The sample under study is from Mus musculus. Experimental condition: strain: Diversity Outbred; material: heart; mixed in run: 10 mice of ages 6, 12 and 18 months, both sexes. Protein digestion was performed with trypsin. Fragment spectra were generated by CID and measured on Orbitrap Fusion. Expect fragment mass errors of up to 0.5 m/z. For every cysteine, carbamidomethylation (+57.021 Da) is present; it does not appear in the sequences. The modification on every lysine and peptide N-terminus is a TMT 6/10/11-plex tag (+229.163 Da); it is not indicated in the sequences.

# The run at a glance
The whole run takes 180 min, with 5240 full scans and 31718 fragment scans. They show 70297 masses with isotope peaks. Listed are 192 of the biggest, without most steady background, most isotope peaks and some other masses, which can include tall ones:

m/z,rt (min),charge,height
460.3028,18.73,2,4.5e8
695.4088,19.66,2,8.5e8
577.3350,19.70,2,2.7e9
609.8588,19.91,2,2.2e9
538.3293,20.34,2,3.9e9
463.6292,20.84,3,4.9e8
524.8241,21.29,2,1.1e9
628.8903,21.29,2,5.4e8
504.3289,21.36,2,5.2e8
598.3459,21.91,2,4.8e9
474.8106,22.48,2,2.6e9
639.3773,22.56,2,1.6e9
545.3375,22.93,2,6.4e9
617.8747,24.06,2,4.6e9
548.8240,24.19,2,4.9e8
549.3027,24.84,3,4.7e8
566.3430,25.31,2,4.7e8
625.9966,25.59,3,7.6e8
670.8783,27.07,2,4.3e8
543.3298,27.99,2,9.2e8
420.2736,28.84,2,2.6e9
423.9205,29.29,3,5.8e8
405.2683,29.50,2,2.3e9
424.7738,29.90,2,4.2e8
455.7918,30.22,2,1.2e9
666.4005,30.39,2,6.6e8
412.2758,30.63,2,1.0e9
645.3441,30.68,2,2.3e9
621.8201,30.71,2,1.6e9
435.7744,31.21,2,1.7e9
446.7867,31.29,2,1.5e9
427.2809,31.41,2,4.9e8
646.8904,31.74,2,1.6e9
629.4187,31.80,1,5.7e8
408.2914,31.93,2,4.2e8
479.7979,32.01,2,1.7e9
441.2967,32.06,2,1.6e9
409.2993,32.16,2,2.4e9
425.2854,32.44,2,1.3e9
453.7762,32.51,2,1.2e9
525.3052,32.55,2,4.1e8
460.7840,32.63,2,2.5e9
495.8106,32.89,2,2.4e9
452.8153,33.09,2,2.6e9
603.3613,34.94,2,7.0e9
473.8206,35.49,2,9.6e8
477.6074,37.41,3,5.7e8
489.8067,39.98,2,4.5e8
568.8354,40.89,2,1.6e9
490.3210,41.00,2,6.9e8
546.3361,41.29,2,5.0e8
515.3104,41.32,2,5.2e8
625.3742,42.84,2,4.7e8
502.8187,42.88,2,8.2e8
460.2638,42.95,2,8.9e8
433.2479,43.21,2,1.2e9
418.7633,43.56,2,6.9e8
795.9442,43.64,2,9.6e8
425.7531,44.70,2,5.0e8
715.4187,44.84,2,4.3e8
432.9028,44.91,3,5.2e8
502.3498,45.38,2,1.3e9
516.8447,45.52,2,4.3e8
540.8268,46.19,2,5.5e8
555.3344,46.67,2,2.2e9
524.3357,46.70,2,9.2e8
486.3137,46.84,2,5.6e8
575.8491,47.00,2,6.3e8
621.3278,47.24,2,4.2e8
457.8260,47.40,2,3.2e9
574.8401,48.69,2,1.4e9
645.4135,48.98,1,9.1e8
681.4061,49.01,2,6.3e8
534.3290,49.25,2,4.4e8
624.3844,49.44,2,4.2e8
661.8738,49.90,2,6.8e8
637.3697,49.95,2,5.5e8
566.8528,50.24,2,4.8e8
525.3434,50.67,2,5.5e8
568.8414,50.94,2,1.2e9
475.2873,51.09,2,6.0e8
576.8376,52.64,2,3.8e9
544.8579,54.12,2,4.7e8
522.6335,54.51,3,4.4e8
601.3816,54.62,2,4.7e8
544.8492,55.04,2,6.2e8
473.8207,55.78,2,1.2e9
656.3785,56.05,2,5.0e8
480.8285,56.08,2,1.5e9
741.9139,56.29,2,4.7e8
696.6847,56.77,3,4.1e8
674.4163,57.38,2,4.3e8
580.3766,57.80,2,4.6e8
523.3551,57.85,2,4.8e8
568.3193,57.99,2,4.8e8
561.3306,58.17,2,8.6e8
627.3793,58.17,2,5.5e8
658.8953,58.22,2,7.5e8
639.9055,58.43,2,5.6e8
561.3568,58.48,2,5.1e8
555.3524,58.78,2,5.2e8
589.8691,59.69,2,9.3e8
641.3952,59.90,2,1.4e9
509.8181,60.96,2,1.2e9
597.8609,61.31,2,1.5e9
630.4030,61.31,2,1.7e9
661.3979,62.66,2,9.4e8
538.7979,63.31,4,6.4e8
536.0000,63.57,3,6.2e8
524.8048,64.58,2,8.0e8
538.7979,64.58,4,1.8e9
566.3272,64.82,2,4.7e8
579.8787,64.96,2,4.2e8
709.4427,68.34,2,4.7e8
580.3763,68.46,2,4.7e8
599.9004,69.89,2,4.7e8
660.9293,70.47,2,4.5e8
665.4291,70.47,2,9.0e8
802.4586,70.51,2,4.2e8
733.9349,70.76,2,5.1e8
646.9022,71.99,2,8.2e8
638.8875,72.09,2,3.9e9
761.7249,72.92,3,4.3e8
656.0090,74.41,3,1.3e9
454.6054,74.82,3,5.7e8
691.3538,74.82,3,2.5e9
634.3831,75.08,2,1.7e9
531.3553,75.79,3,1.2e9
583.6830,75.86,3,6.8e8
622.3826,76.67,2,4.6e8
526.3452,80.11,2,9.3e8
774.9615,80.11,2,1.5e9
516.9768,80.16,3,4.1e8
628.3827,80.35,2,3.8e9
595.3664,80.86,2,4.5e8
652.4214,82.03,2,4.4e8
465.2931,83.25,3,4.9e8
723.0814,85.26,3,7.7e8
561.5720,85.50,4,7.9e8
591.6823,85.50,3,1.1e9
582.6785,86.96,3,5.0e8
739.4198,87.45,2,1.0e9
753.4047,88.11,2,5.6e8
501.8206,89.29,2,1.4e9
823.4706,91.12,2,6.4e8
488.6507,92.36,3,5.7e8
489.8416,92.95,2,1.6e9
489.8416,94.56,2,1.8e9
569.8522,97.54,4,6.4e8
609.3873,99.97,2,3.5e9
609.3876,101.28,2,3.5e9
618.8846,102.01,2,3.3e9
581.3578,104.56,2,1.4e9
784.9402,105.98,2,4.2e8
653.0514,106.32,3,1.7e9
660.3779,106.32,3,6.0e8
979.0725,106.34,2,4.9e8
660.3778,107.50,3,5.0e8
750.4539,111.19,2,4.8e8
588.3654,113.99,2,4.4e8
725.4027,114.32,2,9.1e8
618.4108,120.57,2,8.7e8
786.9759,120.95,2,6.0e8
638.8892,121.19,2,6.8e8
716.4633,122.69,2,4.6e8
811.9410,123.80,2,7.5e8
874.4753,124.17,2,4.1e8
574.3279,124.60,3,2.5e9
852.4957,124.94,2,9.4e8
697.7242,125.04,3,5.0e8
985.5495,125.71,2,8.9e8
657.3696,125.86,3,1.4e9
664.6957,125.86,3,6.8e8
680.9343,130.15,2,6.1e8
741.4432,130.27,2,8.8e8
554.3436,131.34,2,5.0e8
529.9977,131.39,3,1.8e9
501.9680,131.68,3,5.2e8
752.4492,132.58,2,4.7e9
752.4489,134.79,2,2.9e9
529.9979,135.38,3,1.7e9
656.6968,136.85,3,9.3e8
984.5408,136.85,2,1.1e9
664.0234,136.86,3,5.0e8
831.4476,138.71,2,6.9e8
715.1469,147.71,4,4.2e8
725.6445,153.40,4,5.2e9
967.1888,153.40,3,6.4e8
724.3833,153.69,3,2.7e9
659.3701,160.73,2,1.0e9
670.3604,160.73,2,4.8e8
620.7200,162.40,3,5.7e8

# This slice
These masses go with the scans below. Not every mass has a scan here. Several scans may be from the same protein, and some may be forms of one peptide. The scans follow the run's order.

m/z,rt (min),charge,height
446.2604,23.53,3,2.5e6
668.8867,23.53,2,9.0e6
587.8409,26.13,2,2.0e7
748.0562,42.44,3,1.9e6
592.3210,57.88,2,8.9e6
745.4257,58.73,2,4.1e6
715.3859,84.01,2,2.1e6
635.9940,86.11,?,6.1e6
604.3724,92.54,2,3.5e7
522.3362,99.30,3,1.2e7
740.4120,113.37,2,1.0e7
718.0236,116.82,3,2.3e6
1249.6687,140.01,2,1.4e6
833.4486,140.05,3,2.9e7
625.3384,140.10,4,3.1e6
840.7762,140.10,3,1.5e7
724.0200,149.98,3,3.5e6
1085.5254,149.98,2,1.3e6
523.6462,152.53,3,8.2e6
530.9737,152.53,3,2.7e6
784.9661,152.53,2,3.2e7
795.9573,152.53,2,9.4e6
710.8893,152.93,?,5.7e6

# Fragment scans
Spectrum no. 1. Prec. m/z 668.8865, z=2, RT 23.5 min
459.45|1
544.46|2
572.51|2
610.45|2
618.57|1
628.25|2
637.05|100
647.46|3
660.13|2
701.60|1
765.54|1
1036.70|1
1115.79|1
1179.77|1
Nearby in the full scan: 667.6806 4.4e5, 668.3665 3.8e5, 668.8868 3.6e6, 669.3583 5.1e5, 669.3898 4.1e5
Suggested sequence: ASAIM[Oxidation]GNAK, probability 0.90
From: Hemoglobin subunit beta-1 (Hbb-b1, P02088) (or a close relative)
Matched peaks: 459.45 (b3), 572.51 (b4), 660.13 (precursor-18^2)

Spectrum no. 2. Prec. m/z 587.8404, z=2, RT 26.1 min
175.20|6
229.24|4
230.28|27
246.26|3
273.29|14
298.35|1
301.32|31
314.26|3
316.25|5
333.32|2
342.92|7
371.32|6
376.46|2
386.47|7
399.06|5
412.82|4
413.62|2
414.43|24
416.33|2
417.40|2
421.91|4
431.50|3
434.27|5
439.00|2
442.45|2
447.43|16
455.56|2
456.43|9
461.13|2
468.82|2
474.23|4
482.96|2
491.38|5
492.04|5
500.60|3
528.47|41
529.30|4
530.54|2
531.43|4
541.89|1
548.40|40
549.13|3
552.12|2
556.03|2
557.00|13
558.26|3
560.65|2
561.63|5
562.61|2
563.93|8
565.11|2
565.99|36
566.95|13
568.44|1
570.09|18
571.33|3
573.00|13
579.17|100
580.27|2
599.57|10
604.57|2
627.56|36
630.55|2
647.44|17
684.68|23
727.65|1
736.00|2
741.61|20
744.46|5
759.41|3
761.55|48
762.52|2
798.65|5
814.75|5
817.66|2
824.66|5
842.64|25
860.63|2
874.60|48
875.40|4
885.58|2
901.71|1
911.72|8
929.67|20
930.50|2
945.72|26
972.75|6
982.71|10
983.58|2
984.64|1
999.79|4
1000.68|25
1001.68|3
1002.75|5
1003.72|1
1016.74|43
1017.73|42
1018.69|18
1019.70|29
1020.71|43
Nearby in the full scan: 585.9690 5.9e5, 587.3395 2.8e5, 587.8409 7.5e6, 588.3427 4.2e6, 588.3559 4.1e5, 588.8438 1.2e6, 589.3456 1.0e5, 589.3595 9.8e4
Suggested sequence: ALNVGGTSAR, probability 0.99
From: Fibronectin type III and SPRY domain-containing protein 2 (Fsd2, Q8BZ52)
Matched peaks: 175.20 (y1), 229.24 (y2-17), 246.26 (y2), 273.29 (a1), 301.32 (b1), 316.25 (y3-17), 333.32 (y3), 386.47 (a2), 414.43 (b2), 416.33 (y4-18), 434.27 (y4), 491.38 (y5), 528.47 (b3), 529.30 (b3 M+1), 531.43 (y6-17), 548.40 (y6), 579.17 (precursor-18^2), 599.57 (a4), 627.56 (b4), 630.55 (y7-17), 647.44 (y7), 684.68 (b5), 741.61 (b6), 744.46 (y8-17), 761.55 (y8), 762.52 (y8 M+1), 824.66 (b7-18), 842.64 (b7), 874.60 (y9), 911.72 (b8-18), 929.67 (b8), 930.50 (b8 M+1), 982.71 (b9-18), 1000.68 (b9), 1001.68 (b9 M+1)

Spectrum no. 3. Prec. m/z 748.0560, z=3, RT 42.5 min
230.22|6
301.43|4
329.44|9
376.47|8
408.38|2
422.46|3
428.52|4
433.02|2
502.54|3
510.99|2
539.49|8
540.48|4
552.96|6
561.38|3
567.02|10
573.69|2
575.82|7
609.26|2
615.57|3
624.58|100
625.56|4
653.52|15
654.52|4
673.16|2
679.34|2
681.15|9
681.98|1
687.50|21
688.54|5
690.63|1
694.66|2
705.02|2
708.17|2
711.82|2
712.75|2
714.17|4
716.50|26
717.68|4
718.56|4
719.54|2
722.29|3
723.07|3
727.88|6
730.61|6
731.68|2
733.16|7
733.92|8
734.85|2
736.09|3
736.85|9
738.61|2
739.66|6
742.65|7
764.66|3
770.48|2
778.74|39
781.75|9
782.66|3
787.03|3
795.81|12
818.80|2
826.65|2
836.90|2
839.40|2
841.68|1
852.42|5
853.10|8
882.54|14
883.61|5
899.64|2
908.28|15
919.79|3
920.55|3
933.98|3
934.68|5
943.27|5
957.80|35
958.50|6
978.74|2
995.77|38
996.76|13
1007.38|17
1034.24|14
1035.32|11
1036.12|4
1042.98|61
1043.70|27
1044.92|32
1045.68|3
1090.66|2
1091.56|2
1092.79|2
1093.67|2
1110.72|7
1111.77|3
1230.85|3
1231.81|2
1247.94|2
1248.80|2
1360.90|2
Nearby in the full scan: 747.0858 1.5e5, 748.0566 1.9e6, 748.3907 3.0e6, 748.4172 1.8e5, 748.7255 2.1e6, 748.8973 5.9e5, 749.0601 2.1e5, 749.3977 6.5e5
Suggested sequence: VVGSDRCEDITQNYK, probability 0.99
From: Protein 4.2 (Epb42, P49222)
Matched peaks: 301.43 (a1), 329.44 (b1), 376.47 (y1), 422.46 (b6^2), 428.52 (b2), 502.54 (b7^2), 539.49 (y2), 540.48 (y2 M+1), 567.02 (b8^2), 624.58 (b9^2), 653.52 (y3), 654.52 (y3 M+1), 681.15 (b10^2), 687.50 (b5), 688.54 (b5 M+1), 764.66 (y4-17), 778.74 (y10^2), 781.75 (y4), 782.66 (y4 M+1), 795.81 (b12^2), 882.54 (y5), 883.61 (y5 M+1), 908.28 (y13^2), 957.80 (y14^2), 995.77 (y6), 996.76 (y6 M+1), 1110.72 (y7), 1111.77 (y7 M+1)

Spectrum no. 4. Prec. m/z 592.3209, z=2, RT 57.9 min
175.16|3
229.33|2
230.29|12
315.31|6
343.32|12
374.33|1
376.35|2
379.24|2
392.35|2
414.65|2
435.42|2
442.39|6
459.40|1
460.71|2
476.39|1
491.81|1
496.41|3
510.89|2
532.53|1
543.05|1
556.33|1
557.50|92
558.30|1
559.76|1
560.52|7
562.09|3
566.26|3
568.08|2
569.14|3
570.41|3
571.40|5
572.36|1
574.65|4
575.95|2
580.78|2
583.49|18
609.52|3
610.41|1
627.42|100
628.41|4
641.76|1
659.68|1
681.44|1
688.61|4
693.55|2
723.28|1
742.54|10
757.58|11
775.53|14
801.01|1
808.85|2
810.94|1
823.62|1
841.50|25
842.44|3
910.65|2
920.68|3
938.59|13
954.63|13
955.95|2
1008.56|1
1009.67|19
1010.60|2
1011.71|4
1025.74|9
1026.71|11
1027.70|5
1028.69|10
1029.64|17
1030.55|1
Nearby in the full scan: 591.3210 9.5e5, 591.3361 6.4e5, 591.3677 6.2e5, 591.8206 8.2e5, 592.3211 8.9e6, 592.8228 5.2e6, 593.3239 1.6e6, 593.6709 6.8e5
Suggested sequence: IVDMSYAR, probability 0.99
From: Prostaglandin reductase-3 (Ptgr3, Q8BGC4)
Matched peaks: 175.16 (y1), 315.31 (a1), 343.32 (b1), 392.35 (y3-17), 442.39 (b2), 496.41 (y4), 557.50 (b3), 583.49 (precursor-18^2), 609.52 (y5-18), 627.42 (y5), 628.41 (y5 M+1), 688.61 (b4), 742.54 (y6), 757.58 (b5-18), 775.53 (b5), 841.50 (y7), 842.44 (y7 M+1), 910.65 (a6), 920.68 (b6-18), 938.59 (b6), 1009.67 (b7), 1010.60 (b7 M+1)

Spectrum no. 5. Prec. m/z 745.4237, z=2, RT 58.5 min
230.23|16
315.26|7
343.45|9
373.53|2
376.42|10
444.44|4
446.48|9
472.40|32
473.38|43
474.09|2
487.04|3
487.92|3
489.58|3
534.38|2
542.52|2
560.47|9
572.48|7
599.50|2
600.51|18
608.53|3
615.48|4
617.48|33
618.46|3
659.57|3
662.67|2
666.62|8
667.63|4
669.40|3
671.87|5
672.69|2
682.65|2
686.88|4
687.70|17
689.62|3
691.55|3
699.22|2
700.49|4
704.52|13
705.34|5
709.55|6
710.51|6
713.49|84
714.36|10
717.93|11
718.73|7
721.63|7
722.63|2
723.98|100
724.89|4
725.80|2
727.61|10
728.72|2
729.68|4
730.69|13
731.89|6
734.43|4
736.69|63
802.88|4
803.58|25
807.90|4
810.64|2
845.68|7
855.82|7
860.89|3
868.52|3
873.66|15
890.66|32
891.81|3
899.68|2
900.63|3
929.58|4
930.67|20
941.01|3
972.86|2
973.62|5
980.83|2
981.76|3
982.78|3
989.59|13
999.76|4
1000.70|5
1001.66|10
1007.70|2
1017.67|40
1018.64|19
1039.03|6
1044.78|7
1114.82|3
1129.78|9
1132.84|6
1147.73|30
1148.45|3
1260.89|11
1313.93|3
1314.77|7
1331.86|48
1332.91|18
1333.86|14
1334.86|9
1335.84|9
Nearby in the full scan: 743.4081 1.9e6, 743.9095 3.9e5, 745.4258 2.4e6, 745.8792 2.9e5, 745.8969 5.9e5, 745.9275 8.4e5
Suggested sequence: IEQSWGSPK, probability 0.99
From: 60 kDa heat shock protein, mitochondrial (Hspd1, P63038)
Matched peaks: 343.45 (b1), 376.42 (y1), 444.44 (a2), 472.40 (b2), 473.38 (y2), 542.52 (y3-18), 560.47 (y3), 572.48 (a3), 599.50 (y4-18), 600.51 (b3), 617.48 (y4), 618.46 (y4 M+1), 659.57 (a4), 736.69 (precursor-18^2), 803.58 (y5), 873.66 (b5), 890.66 (y6), 891.81 (y6 M+1), 930.67 (b6), 1001.66 (y7-17), 1017.67 (b7), 1018.64 (y7), 1114.82 (b8), 1129.78 (y8-18), 1147.73 (y8)

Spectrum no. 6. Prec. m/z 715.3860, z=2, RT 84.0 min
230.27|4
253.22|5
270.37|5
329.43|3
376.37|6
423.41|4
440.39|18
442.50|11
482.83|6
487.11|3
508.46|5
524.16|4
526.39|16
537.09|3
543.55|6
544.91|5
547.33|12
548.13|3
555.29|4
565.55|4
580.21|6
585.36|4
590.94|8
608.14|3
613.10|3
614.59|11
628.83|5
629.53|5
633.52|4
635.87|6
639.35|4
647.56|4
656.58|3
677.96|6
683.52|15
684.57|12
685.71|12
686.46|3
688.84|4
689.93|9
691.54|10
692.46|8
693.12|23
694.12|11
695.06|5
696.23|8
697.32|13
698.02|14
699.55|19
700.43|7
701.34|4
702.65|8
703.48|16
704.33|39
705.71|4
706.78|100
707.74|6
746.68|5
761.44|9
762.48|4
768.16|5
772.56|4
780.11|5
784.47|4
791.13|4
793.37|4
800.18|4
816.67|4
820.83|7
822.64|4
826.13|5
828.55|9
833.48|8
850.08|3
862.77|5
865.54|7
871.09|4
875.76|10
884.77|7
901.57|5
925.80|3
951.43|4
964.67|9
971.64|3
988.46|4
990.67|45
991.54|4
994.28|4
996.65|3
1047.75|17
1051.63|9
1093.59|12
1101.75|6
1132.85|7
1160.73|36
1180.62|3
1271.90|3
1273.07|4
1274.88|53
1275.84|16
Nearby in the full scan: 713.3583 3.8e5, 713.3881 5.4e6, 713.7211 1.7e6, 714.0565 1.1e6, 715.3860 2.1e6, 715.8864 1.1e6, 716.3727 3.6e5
Suggested sequence: VITAFNDGLNH, probability 0.99
From: Hemoglobin subunit beta-1 (Hbb-b1, P02088) (or a close relative)
Matched peaks: 253.22 (y2-17), 270.37 (y2), 329.43 (b1), 423.41 (y4-17), 440.39 (y4), 442.50 (b2), 543.55 (b3), 614.59 (b4), 706.78 (precursor-18^2), 875.76 (b6), 971.64 (y9-17), 990.67 (b7), 991.54 (b7 M+1), 1047.75 (b8), 1101.75 (y10), 1132.85 (a9), 1160.73 (b9), 1274.88 (b10), 1275.84 (b10 M+1)

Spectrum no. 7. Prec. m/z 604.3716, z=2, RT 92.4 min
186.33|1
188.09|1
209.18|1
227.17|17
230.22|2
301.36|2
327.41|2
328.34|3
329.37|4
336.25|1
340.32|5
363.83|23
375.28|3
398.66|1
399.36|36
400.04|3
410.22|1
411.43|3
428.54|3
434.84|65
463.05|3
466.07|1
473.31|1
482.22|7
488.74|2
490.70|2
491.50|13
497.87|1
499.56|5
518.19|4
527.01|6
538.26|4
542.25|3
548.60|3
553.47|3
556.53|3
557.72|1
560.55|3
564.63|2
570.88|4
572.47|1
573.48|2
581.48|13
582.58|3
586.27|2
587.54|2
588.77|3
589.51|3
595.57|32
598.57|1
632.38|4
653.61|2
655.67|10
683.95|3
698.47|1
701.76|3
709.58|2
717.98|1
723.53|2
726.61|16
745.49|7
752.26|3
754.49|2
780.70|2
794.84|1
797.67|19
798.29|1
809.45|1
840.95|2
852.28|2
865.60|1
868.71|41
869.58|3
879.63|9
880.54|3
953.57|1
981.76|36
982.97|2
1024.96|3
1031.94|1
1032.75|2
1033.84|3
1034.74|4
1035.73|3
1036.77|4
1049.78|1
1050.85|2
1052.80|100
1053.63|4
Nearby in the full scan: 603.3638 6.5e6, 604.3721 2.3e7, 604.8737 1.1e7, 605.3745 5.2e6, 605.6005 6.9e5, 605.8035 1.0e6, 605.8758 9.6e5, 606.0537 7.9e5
Suggested sequence: VVAGVAAALAH, probability 0.99
From: a variant or close relative of Hemoglobin subunit beta-1 (Hbb-b1, P02088)
Matched peaks: 227.17 (y2), 301.36 (a1), 329.37 (b1), 340.32 (y3), 411.43 (y4), 428.54 (b2), 499.56 (b3), 553.47 (y6), 556.53 (b4), 595.57 (precursor-18^2), 655.67 (b5), 726.61 (b6), 797.67 (b7), 868.71 (b8), 869.58 (b8 M+1), 879.63 (y10), 880.54 (y10 M+1), 981.76 (b9), 1034.74 (b10-18), 1035.73 (b10-18 M+1), 1052.80 (b10), 1053.63 (b10 M+1)

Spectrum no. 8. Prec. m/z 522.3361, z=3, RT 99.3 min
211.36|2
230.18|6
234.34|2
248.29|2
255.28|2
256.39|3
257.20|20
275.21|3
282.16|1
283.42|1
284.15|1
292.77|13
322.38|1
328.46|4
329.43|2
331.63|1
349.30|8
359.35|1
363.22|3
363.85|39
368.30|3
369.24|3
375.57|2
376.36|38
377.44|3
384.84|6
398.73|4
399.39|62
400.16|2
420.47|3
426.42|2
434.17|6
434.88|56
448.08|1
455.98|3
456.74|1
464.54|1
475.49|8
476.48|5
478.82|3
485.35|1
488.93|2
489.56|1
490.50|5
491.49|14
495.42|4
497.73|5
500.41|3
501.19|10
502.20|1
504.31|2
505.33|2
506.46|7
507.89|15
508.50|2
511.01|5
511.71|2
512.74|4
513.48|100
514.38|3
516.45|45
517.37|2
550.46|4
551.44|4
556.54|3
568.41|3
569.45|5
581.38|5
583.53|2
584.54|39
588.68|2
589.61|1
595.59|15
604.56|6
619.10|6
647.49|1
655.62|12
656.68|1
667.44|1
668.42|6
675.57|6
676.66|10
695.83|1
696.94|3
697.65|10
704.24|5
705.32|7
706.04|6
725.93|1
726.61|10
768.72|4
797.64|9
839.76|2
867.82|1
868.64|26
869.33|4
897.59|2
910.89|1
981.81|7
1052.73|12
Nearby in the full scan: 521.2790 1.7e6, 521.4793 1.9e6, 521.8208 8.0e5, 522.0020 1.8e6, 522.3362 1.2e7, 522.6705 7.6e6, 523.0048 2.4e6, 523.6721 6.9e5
Compared with scan 7, this peptide measures about 357.26 Da heavier. The peaks in common include scan 7's b4, b5, b6, b7, b8, b9 and b10. Shifted by that mass: scan 7's y2 to 584.54 (y3 here), y3 to 697.65 (y4 here), y4 to 768.72 (y5 here).
Suggested sequence: VVAGVAAALAHK, probability 0.99
From: a variant or close relative of Hemoglobin subunit beta-1 (Hbb-b1, P02088)
Matched peaks: 292.77 (y3^2), 349.30 (y4^2), 363.85 (b6^2), 376.36 (y1), 377.44 (y1 M+1), 384.84 (y5^2), 399.39 (b7^2), 420.47 (y6^2), 434.88 (b8^2), 455.98 (y7^2), 491.49 (b9^2), 495.42 (y2-18), 513.48 (y2), 514.38 (y2 M+1), 516.45 (precursor-18^3), 556.54 (b4), 569.45 (y10^2), 584.54 (y3), 595.59 (b11^2), 619.10 (y11^2), 655.62 (b5), 656.68 (b5 M+1), 697.65 (y4), 726.61 (b6), 768.72 (y5), 797.64 (b7), 868.64 (b8), 981.81 (b9), 1052.73 (b10)

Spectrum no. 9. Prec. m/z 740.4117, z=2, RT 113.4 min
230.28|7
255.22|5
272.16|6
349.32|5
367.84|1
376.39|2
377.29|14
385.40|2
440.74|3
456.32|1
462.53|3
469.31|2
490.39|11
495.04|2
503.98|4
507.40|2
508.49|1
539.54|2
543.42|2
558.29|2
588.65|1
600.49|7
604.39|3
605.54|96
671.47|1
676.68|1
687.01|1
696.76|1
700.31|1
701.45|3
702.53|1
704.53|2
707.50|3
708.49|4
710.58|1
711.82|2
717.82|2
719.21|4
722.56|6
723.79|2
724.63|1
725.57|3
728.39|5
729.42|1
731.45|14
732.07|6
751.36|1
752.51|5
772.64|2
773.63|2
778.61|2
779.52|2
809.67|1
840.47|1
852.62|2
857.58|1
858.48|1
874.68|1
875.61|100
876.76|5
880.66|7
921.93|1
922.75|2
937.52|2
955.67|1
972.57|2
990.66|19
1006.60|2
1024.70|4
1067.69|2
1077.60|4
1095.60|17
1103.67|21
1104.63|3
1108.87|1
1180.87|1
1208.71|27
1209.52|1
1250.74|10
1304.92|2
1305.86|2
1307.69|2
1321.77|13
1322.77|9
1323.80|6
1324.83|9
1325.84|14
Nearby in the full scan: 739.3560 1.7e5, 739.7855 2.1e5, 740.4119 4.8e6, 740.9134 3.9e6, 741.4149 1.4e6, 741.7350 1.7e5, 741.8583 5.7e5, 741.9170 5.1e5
Suggested sequence: FLDFQGSAIPR, probability 0.99
From: Prostaglandin reductase-3 (Ptgr3, Q8BGC4)
Matched peaks: 255.22 (y2-17), 272.16 (y2), 349.32 (a1), 377.29 (b1), 385.40 (y3), 462.53 (a2), 490.39 (b2), 543.42 (y5), 600.49 (y6), 605.54 (b3), 728.39 (y7), 729.42 (y7 M+1), 731.45 (precursor-18^2), 752.51 (b4), 875.61 (y8), 876.76 (y8 M+1), 880.66 (b5), 937.52 (b6), 990.66 (y9), 1006.60 (b7-18), 1024.70 (b7), 1077.60 (b8-18), 1095.60 (b8), 1103.67 (y10), 1104.63 (y10 M+1), 1208.71 (b9), 1209.52 (b9 M+1)

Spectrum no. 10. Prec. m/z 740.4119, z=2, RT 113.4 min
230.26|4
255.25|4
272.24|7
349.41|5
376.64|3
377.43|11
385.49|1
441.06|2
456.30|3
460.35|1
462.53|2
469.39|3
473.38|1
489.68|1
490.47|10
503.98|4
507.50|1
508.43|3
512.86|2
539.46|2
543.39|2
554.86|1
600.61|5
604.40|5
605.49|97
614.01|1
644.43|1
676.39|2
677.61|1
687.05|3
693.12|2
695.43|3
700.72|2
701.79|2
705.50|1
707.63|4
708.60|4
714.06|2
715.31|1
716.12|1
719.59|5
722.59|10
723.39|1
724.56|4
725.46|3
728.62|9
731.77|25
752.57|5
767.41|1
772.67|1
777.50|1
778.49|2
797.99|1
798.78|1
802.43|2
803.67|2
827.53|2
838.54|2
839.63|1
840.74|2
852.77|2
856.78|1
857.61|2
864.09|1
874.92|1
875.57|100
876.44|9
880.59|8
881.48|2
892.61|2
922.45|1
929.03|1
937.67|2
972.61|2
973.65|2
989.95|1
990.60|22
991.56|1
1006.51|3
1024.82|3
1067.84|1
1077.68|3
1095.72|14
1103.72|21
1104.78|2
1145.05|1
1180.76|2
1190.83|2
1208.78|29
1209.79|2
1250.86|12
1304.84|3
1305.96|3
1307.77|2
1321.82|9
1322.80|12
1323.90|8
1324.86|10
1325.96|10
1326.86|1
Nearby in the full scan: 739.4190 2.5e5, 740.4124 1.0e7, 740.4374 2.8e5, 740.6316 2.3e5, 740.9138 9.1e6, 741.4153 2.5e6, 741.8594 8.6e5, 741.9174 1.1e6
Same precursor as scan 9 and at about the same time. Shared peaks include scan 9's b8, b9, y2, y6, y7, y8, y9 and y10.
Suggested sequence: FLDFQGSAIPR, probability 0.99
From: Prostaglandin reductase-3 (Ptgr3, Q8BGC4)
Matched peaks: 255.25 (y2-17), 272.24 (y2), 349.41 (a1), 377.43 (b1), 456.30 (y4), 490.47 (b2), 600.61 (y6), 605.49 (b3), 724.56 (a4), 728.62 (y7), 731.77 (precursor-18^2), 752.57 (b4), 875.57 (y8), 876.44 (y8 M+1), 880.59 (b5), 881.48 (b5 M+1), 973.65 (y9-17), 990.60 (y9), 991.56 (y9 M+1), 1077.68 (b8-18), 1095.72 (b8), 1103.72 (y10), 1104.78 (y10 M+1), 1208.78 (b9), 1209.79 (b9 M+1), 1305.96 (b10)

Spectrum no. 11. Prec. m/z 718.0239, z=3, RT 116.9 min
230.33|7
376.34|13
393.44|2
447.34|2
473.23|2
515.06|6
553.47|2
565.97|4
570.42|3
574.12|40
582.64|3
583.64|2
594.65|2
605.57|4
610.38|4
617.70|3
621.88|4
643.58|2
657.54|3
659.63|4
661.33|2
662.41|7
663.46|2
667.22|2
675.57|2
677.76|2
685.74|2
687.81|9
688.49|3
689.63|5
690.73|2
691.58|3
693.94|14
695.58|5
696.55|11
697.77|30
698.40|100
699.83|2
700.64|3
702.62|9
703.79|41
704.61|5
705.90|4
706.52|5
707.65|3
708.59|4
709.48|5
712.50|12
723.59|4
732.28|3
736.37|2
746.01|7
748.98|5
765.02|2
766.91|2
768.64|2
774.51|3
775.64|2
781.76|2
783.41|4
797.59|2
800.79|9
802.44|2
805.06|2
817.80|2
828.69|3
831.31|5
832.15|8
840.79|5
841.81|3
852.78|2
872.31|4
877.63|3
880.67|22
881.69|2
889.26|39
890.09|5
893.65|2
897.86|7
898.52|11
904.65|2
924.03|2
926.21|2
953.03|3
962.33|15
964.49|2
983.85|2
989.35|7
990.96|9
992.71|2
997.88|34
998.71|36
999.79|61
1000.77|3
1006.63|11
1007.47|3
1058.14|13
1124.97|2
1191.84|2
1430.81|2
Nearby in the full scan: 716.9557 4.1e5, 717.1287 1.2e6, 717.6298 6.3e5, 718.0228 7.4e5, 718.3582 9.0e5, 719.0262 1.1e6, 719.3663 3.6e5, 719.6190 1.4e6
Suggested sequence: YCGLPGEYWLGNDK, carrying a sodium ion in place of a proton (+21.982 Da) at an undetermined site, probability 0.40; or something unlisted, probability 0.60
From: Fibrinogen beta chain (Fgb, Q8K0E8), if the peptide is right
Matched peaks: 376.34 (y1), 610.38 (b3), 662.41 (y4), 663.46 (y4 M+1), 746.01 (b10^2), 774.51 (b11^2), 800.79 (y12^2), 877.63 (b6), 880.67 (y13^2), 889.26 (b13^2)

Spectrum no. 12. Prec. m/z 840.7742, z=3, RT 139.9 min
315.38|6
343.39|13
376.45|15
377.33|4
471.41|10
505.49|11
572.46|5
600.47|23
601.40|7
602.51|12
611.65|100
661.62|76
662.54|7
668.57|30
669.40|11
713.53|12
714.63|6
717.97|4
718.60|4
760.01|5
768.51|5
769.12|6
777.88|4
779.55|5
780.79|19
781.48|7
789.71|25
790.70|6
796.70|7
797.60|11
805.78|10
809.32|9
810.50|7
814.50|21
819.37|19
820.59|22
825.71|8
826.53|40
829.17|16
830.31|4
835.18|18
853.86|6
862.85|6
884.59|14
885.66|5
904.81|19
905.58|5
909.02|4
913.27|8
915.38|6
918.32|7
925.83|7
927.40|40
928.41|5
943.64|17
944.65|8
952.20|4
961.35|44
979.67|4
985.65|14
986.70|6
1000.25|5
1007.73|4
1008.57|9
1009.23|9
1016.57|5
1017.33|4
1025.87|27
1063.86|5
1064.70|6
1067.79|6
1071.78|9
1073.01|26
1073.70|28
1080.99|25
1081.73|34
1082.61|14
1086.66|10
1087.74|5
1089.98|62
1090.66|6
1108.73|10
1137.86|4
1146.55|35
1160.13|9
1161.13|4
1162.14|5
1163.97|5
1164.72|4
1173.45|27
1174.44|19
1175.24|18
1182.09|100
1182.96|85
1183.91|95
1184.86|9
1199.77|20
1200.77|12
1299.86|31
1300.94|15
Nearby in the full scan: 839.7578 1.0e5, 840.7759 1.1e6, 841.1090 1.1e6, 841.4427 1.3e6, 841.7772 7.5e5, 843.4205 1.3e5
Suggested sequence: IQEITEQLDITTSEYEK with a sodium ion in place of a proton (+21.982 Da) (unlocalised), probability 0.90
From: 60 kDa heat shock protein, mitochondrial (Hspd1, P63038)
Matched peaks: 315.38 (a1), 343.39 (b1), 376.45 (y1), 377.33 (y1 M+1), 471.41 (b2), 505.49 (y2), 572.46 (a3), 600.47 (b3 or y8^2), 661.62 (b9^2), 668.57 (y3), 669.40 (y3 M+1), 713.53 (b4), 714.63 (b4 M+1), 717.97 (b10^2), 768.51 (b11^2), 779.55 (y4-18), 789.71 (y11^2), 797.60 (y4), 814.50 (b5), 819.37 (b12^2), 835.18 (precursor-18^3), 884.59 (y5), 885.66 (y5 M+1), 904.81 (y13^2), 927.40 (b14^2), 943.64 (b6), 944.65 (b6 M+1), 961.35 (y14^2), 985.65 (y6), 986.70 (y6 M+1), 1008.57 (b15^2), 1025.87 (y15^2), 1071.78 (b7), 1073.01 (b16^2), 1086.66 (y7), 1087.74 (y7 M+1), 1089.98 (y16^2), 1199.77 (y8), 1200.77 (y8 M+1)

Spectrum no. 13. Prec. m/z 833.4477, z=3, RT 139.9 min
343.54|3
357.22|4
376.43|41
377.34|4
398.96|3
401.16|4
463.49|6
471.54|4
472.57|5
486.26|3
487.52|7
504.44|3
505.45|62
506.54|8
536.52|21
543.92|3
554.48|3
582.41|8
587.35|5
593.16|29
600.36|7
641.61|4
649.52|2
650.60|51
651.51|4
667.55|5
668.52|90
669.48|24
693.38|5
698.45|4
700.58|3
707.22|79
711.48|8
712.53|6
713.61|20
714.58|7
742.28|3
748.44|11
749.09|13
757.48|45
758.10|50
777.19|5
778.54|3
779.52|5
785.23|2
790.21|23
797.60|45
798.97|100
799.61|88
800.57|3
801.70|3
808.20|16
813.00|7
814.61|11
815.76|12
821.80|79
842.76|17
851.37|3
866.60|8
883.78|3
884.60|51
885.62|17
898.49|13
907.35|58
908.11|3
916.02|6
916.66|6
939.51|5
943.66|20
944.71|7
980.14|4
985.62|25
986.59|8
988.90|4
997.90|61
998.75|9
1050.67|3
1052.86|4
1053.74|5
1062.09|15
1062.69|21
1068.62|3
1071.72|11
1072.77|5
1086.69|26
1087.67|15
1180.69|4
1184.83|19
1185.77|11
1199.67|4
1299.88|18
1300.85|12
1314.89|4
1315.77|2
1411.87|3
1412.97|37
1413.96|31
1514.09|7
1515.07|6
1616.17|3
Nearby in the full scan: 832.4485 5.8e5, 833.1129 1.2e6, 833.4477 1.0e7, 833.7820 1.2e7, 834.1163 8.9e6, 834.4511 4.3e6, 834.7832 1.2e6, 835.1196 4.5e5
Relative to scan 12, the neutral mass is about 21.98 Da lighter. Shared peaks include that scan's y1, y2, y3, y4, y5, y6, y7 and y8. Moved by the same mass, divided by the ion's charge: scan 12's b9^2 to 650.60, b10^2 to 707.22, b11^2 to 757.48, b12^2 to 808.20, b15^2 to 997.90.
Suggested sequence: IQEITEQLDITTSEYEK, probability 0.99
From: 60 kDa heat shock protein, mitochondrial (Hspd1, P63038)
Matched peaks: 376.43 (y1), 377.34 (y1 M+1), 471.54 (b2), 487.52 (y2-18), 505.45 (y2), 506.54 (y2 M+1), 536.52 (b7^2), 543.92 (y7^2), 593.16 (b8^2), 650.60 (b9^2), 668.52 (y3), 669.48 (y3 M+1), 707.22 (b10^2), 713.61 (b4), 757.48 (b11^2), 778.54 (y11^2), 779.52 (y4-18), 797.60 (y4), 798.97 (b12-18^2), 808.20 (b12^2), 814.61 (b5), 842.76 (b13-18^2 or y12^2), 866.60 (y5-18), 884.60 (y5), 885.62 (y5 M+1), 907.35 (b14-18^2), 943.66 (b6), 944.71 (b6 M+1), 985.62 (y6), 986.59 (y6 M+1), 997.90 (b15^2), 1062.09 (b16^2), 1068.62 (y7-18), 1071.72 (b7), 1072.77 (b7 M+1), 1086.69 (y7), 1087.67 (y7 M+1), 1184.83 (b8), 1185.77 (b8 M+1), 1199.67 (y8), 1299.88 (b9), 1300.85 (b9 M+1), 1314.89 (y9), 1315.77 (y9 M+1), 1412.97 (b10), 1413.96 (b10 M+1), 1514.09 (b11), 1515.07 (b11 M+1)

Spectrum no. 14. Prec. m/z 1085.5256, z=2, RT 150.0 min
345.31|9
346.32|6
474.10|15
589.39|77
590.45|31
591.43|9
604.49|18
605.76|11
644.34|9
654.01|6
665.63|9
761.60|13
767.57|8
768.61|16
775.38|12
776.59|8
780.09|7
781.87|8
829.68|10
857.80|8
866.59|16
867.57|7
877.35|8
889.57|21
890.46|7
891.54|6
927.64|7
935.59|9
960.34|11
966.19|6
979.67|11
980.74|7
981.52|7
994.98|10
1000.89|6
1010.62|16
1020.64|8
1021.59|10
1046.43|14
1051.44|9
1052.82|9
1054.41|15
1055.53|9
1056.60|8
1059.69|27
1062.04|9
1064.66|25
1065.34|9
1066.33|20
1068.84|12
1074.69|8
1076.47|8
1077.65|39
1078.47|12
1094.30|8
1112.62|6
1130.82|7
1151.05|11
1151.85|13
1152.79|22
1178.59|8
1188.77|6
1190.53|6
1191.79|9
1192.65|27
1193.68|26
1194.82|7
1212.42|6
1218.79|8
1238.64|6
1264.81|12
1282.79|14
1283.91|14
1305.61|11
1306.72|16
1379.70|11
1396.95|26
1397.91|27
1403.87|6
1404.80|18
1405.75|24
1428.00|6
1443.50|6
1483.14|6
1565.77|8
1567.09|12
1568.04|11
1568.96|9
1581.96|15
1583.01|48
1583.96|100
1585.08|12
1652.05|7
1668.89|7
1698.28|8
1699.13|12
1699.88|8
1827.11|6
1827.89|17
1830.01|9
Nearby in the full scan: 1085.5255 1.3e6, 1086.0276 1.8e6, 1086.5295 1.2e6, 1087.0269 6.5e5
Suggested sequence: DEDWNMGNIVYTLTNR, probability 0.99
From: 1,4-alpha-glucan-branching enzyme (Gbe1, Q9D6Y9)
Matched peaks: 345.31 (b1), 589.39 (b3), 590.45 (b3 M+1), 604.49 (y5), 767.57 (y6), 775.38 (b4), 866.59 (y7), 867.57 (y7 M+1), 889.57 (b5), 890.46 (b5 M+1), 979.67 (y8), 980.74 (y8 M+1), 1020.64 (b6), 1077.65 (b7), 1078.47 (b7 M+1), 1264.81 (y11-17), 1403.87 (b10), 1581.96 (y13)

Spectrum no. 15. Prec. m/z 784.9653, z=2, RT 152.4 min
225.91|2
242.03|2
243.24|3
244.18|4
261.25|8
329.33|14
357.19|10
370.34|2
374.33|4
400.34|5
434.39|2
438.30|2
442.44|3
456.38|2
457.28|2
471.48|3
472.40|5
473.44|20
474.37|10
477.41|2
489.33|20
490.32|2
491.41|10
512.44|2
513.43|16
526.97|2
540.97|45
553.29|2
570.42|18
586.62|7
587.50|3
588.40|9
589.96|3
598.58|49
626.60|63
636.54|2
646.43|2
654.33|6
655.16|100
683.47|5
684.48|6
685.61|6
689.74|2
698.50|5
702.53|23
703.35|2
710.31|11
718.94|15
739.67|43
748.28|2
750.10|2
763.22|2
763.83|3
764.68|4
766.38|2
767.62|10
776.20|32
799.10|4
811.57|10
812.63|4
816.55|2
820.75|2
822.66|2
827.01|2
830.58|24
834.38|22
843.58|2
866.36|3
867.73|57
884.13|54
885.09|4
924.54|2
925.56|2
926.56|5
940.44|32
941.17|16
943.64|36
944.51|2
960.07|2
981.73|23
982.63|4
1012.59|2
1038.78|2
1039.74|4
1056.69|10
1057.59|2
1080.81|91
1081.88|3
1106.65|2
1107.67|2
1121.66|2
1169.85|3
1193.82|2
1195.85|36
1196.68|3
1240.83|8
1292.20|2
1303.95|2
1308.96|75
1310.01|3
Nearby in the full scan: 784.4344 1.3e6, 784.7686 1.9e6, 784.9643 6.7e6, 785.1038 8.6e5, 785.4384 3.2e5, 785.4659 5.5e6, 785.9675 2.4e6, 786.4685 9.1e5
Suggested sequence: VALILQNVDLQN, probability 0.99
From: 1,4-alpha-glucan-branching enzyme (Gbe1, Q9D6Y9)
Matched peaks: 243.24 (y2-18), 244.18 (y2-17), 261.25 (y2), 329.33 (b1), 374.33 (y3), 400.34 (b2), 472.40 (y4-17), 489.33 (y4), 490.32 (y4 M+1), 513.43 (b3), 570.42 (y5-18), 588.40 (y5), 598.58 (a4), 626.60 (b4), 684.48 (y6-18), 702.53 (y6), 703.35 (y6 M+1), 739.67 (b5), 776.20 (precursor-18^2), 830.58 (y7), 867.73 (b6), 926.56 (y8-17), 943.64 (y8), 944.51 (y8 M+1), 981.73 (b7), 982.63 (b7 M+1), 1039.74 (y9-17), 1056.69 (y9), 1057.59 (y9 M+1), 1080.81 (b8), 1081.88 (b8 M+1), 1169.85 (y10), 1195.85 (b9), 1196.68 (b9 M+1), 1240.83 (y11), 1308.96 (b10), 1310.01 (b10 M+1)

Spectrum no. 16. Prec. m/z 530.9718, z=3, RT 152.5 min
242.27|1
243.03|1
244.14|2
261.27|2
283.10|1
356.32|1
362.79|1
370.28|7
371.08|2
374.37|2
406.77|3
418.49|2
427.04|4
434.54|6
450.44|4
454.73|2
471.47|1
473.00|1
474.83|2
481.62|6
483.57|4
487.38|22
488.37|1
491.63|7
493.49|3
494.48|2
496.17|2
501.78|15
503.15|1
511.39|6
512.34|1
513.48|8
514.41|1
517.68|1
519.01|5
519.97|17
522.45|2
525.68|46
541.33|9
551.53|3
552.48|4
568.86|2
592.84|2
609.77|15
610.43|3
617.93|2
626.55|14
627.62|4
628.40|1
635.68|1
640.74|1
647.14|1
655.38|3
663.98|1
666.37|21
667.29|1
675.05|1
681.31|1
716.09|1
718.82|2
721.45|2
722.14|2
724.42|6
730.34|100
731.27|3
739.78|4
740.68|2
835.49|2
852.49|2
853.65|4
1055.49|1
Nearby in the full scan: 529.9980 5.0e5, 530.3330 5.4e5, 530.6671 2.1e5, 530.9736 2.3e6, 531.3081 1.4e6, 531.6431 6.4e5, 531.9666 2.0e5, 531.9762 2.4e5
Against scan 15, this peptide measures about 21.98 Da heavier. Shared peaks include that scan's b3, b4, b5, y2 and y3. Shifted by that mass: that scan's y4 to 511.39, y5 to 610.43, y6 to 724.42, y7 to 852.49.
Suggested sequence: VALILQNVDLQN with a sodium ion in place of a proton (+21.982 Da); the site is not settled, probability 0.90
From: 1,4-alpha-glucan-branching enzyme (Gbe1, Q9D6Y9)
Matched peaks: 261.27 (y2), 374.37 (y3), 434.54 (b6^2), 491.63 (b7^2), 511.39 (y4), 512.34 (y4 M+1), 513.48 (b3), 514.41 (b3 M+1), 541.33 (b8^2), 609.77 (b9^2), 610.43 (y5), 626.55 (b4), 627.62 (b4 M+1), 666.37 (b10^2), 724.42 (y6), 730.34 (b11^2), 739.78 (b5), 740.68 (b5 M+1), 835.49 (y7-17), 852.49 (y7)

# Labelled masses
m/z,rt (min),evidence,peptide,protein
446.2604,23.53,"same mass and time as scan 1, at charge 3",ASAIM[Oxidation]GNAK,Hbb-b1 (or a close relative)
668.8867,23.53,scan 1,ASAIM[Oxidation]GNAK,Hbb-b1 (or a close relative)
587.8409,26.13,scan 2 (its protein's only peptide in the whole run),ALNVGGTSAR,Fsd2 (rests on one peptide)
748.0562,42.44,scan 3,VVGSDRCEDITQNYK,Epb42
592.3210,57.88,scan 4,IVDMSYAR,Ptgr3
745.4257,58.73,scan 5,IEQSWGSPK,Hspd1
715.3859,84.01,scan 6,VITAFNDGLNH,Hbb-b1 (or a close relative)
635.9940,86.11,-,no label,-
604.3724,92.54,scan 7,VVAGVAAALAH,a variant or close relative of Hbb-b1
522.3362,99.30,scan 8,VVAGVAAALAHK,a variant or close relative of Hbb-b1
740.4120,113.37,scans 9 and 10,FLDFQGSAIPR,Ptgr3
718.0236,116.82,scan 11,"YCGLPGEYWLGNDK, carrying a sodium ion in place of a proton (+21.982 Da) at an undetermined site (only a guess)","Fgb, if the peptide is right"
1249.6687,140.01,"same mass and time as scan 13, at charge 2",IQEITEQLDITTSEYEK,Hspd1
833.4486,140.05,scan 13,IQEITEQLDITTSEYEK,Hspd1
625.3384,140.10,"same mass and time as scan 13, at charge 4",IQEITEQLDITTSEYEK,Hspd1
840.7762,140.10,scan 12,"IQEITEQLDITTSEYEK, carrying a sodium ion in place of a proton (+21.982 Da) at an undetermined site",Hspd1
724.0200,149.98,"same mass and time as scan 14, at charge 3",DEDWNMGNIVYTLTNR,Gbe1
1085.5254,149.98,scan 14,DEDWNMGNIVYTLTNR,Gbe1
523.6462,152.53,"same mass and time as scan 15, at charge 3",VALILQNVDLQN,Gbe1
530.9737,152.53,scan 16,VALILQNVDLQN with a sodium ion in place of a proton (+21.982 Da) (unlocalised),Gbe1
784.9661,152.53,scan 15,VALILQNVDLQN,Gbe1
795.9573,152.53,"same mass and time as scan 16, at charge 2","VALILQNVDLQN and a sodium ion in place of a proton (+21.982 Da), position not fixed by the fragments",Gbe1
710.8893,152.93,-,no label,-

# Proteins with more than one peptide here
- Scans 1, 6, 7 and 8: 4 peptides of Hemoglobin subunit beta-1 (Hbb-b1, P02088) or of its close relatives.
- Scans 4, 9 and 10: 2 peptides of Prostaglandin reductase-3 (Ptgr3, Q8BGC4). These scans cover residues 12-19 and 21-31 of its 377 residues.
- Scans 5, 12 and 13: 2 peptides of 60 kDa heat shock protein, mitochondrial (Hspd1, P63038). These scans cover residues 64-72 and 371-387 of its 573 residues.
- Scans 14, 15 and 16: 2 peptides of 1,4-alpha-glucan-branching enzyme (Gbe1, Q9D6Y9). These scans cover residues 452-467 and 691-702 of its 702 residues.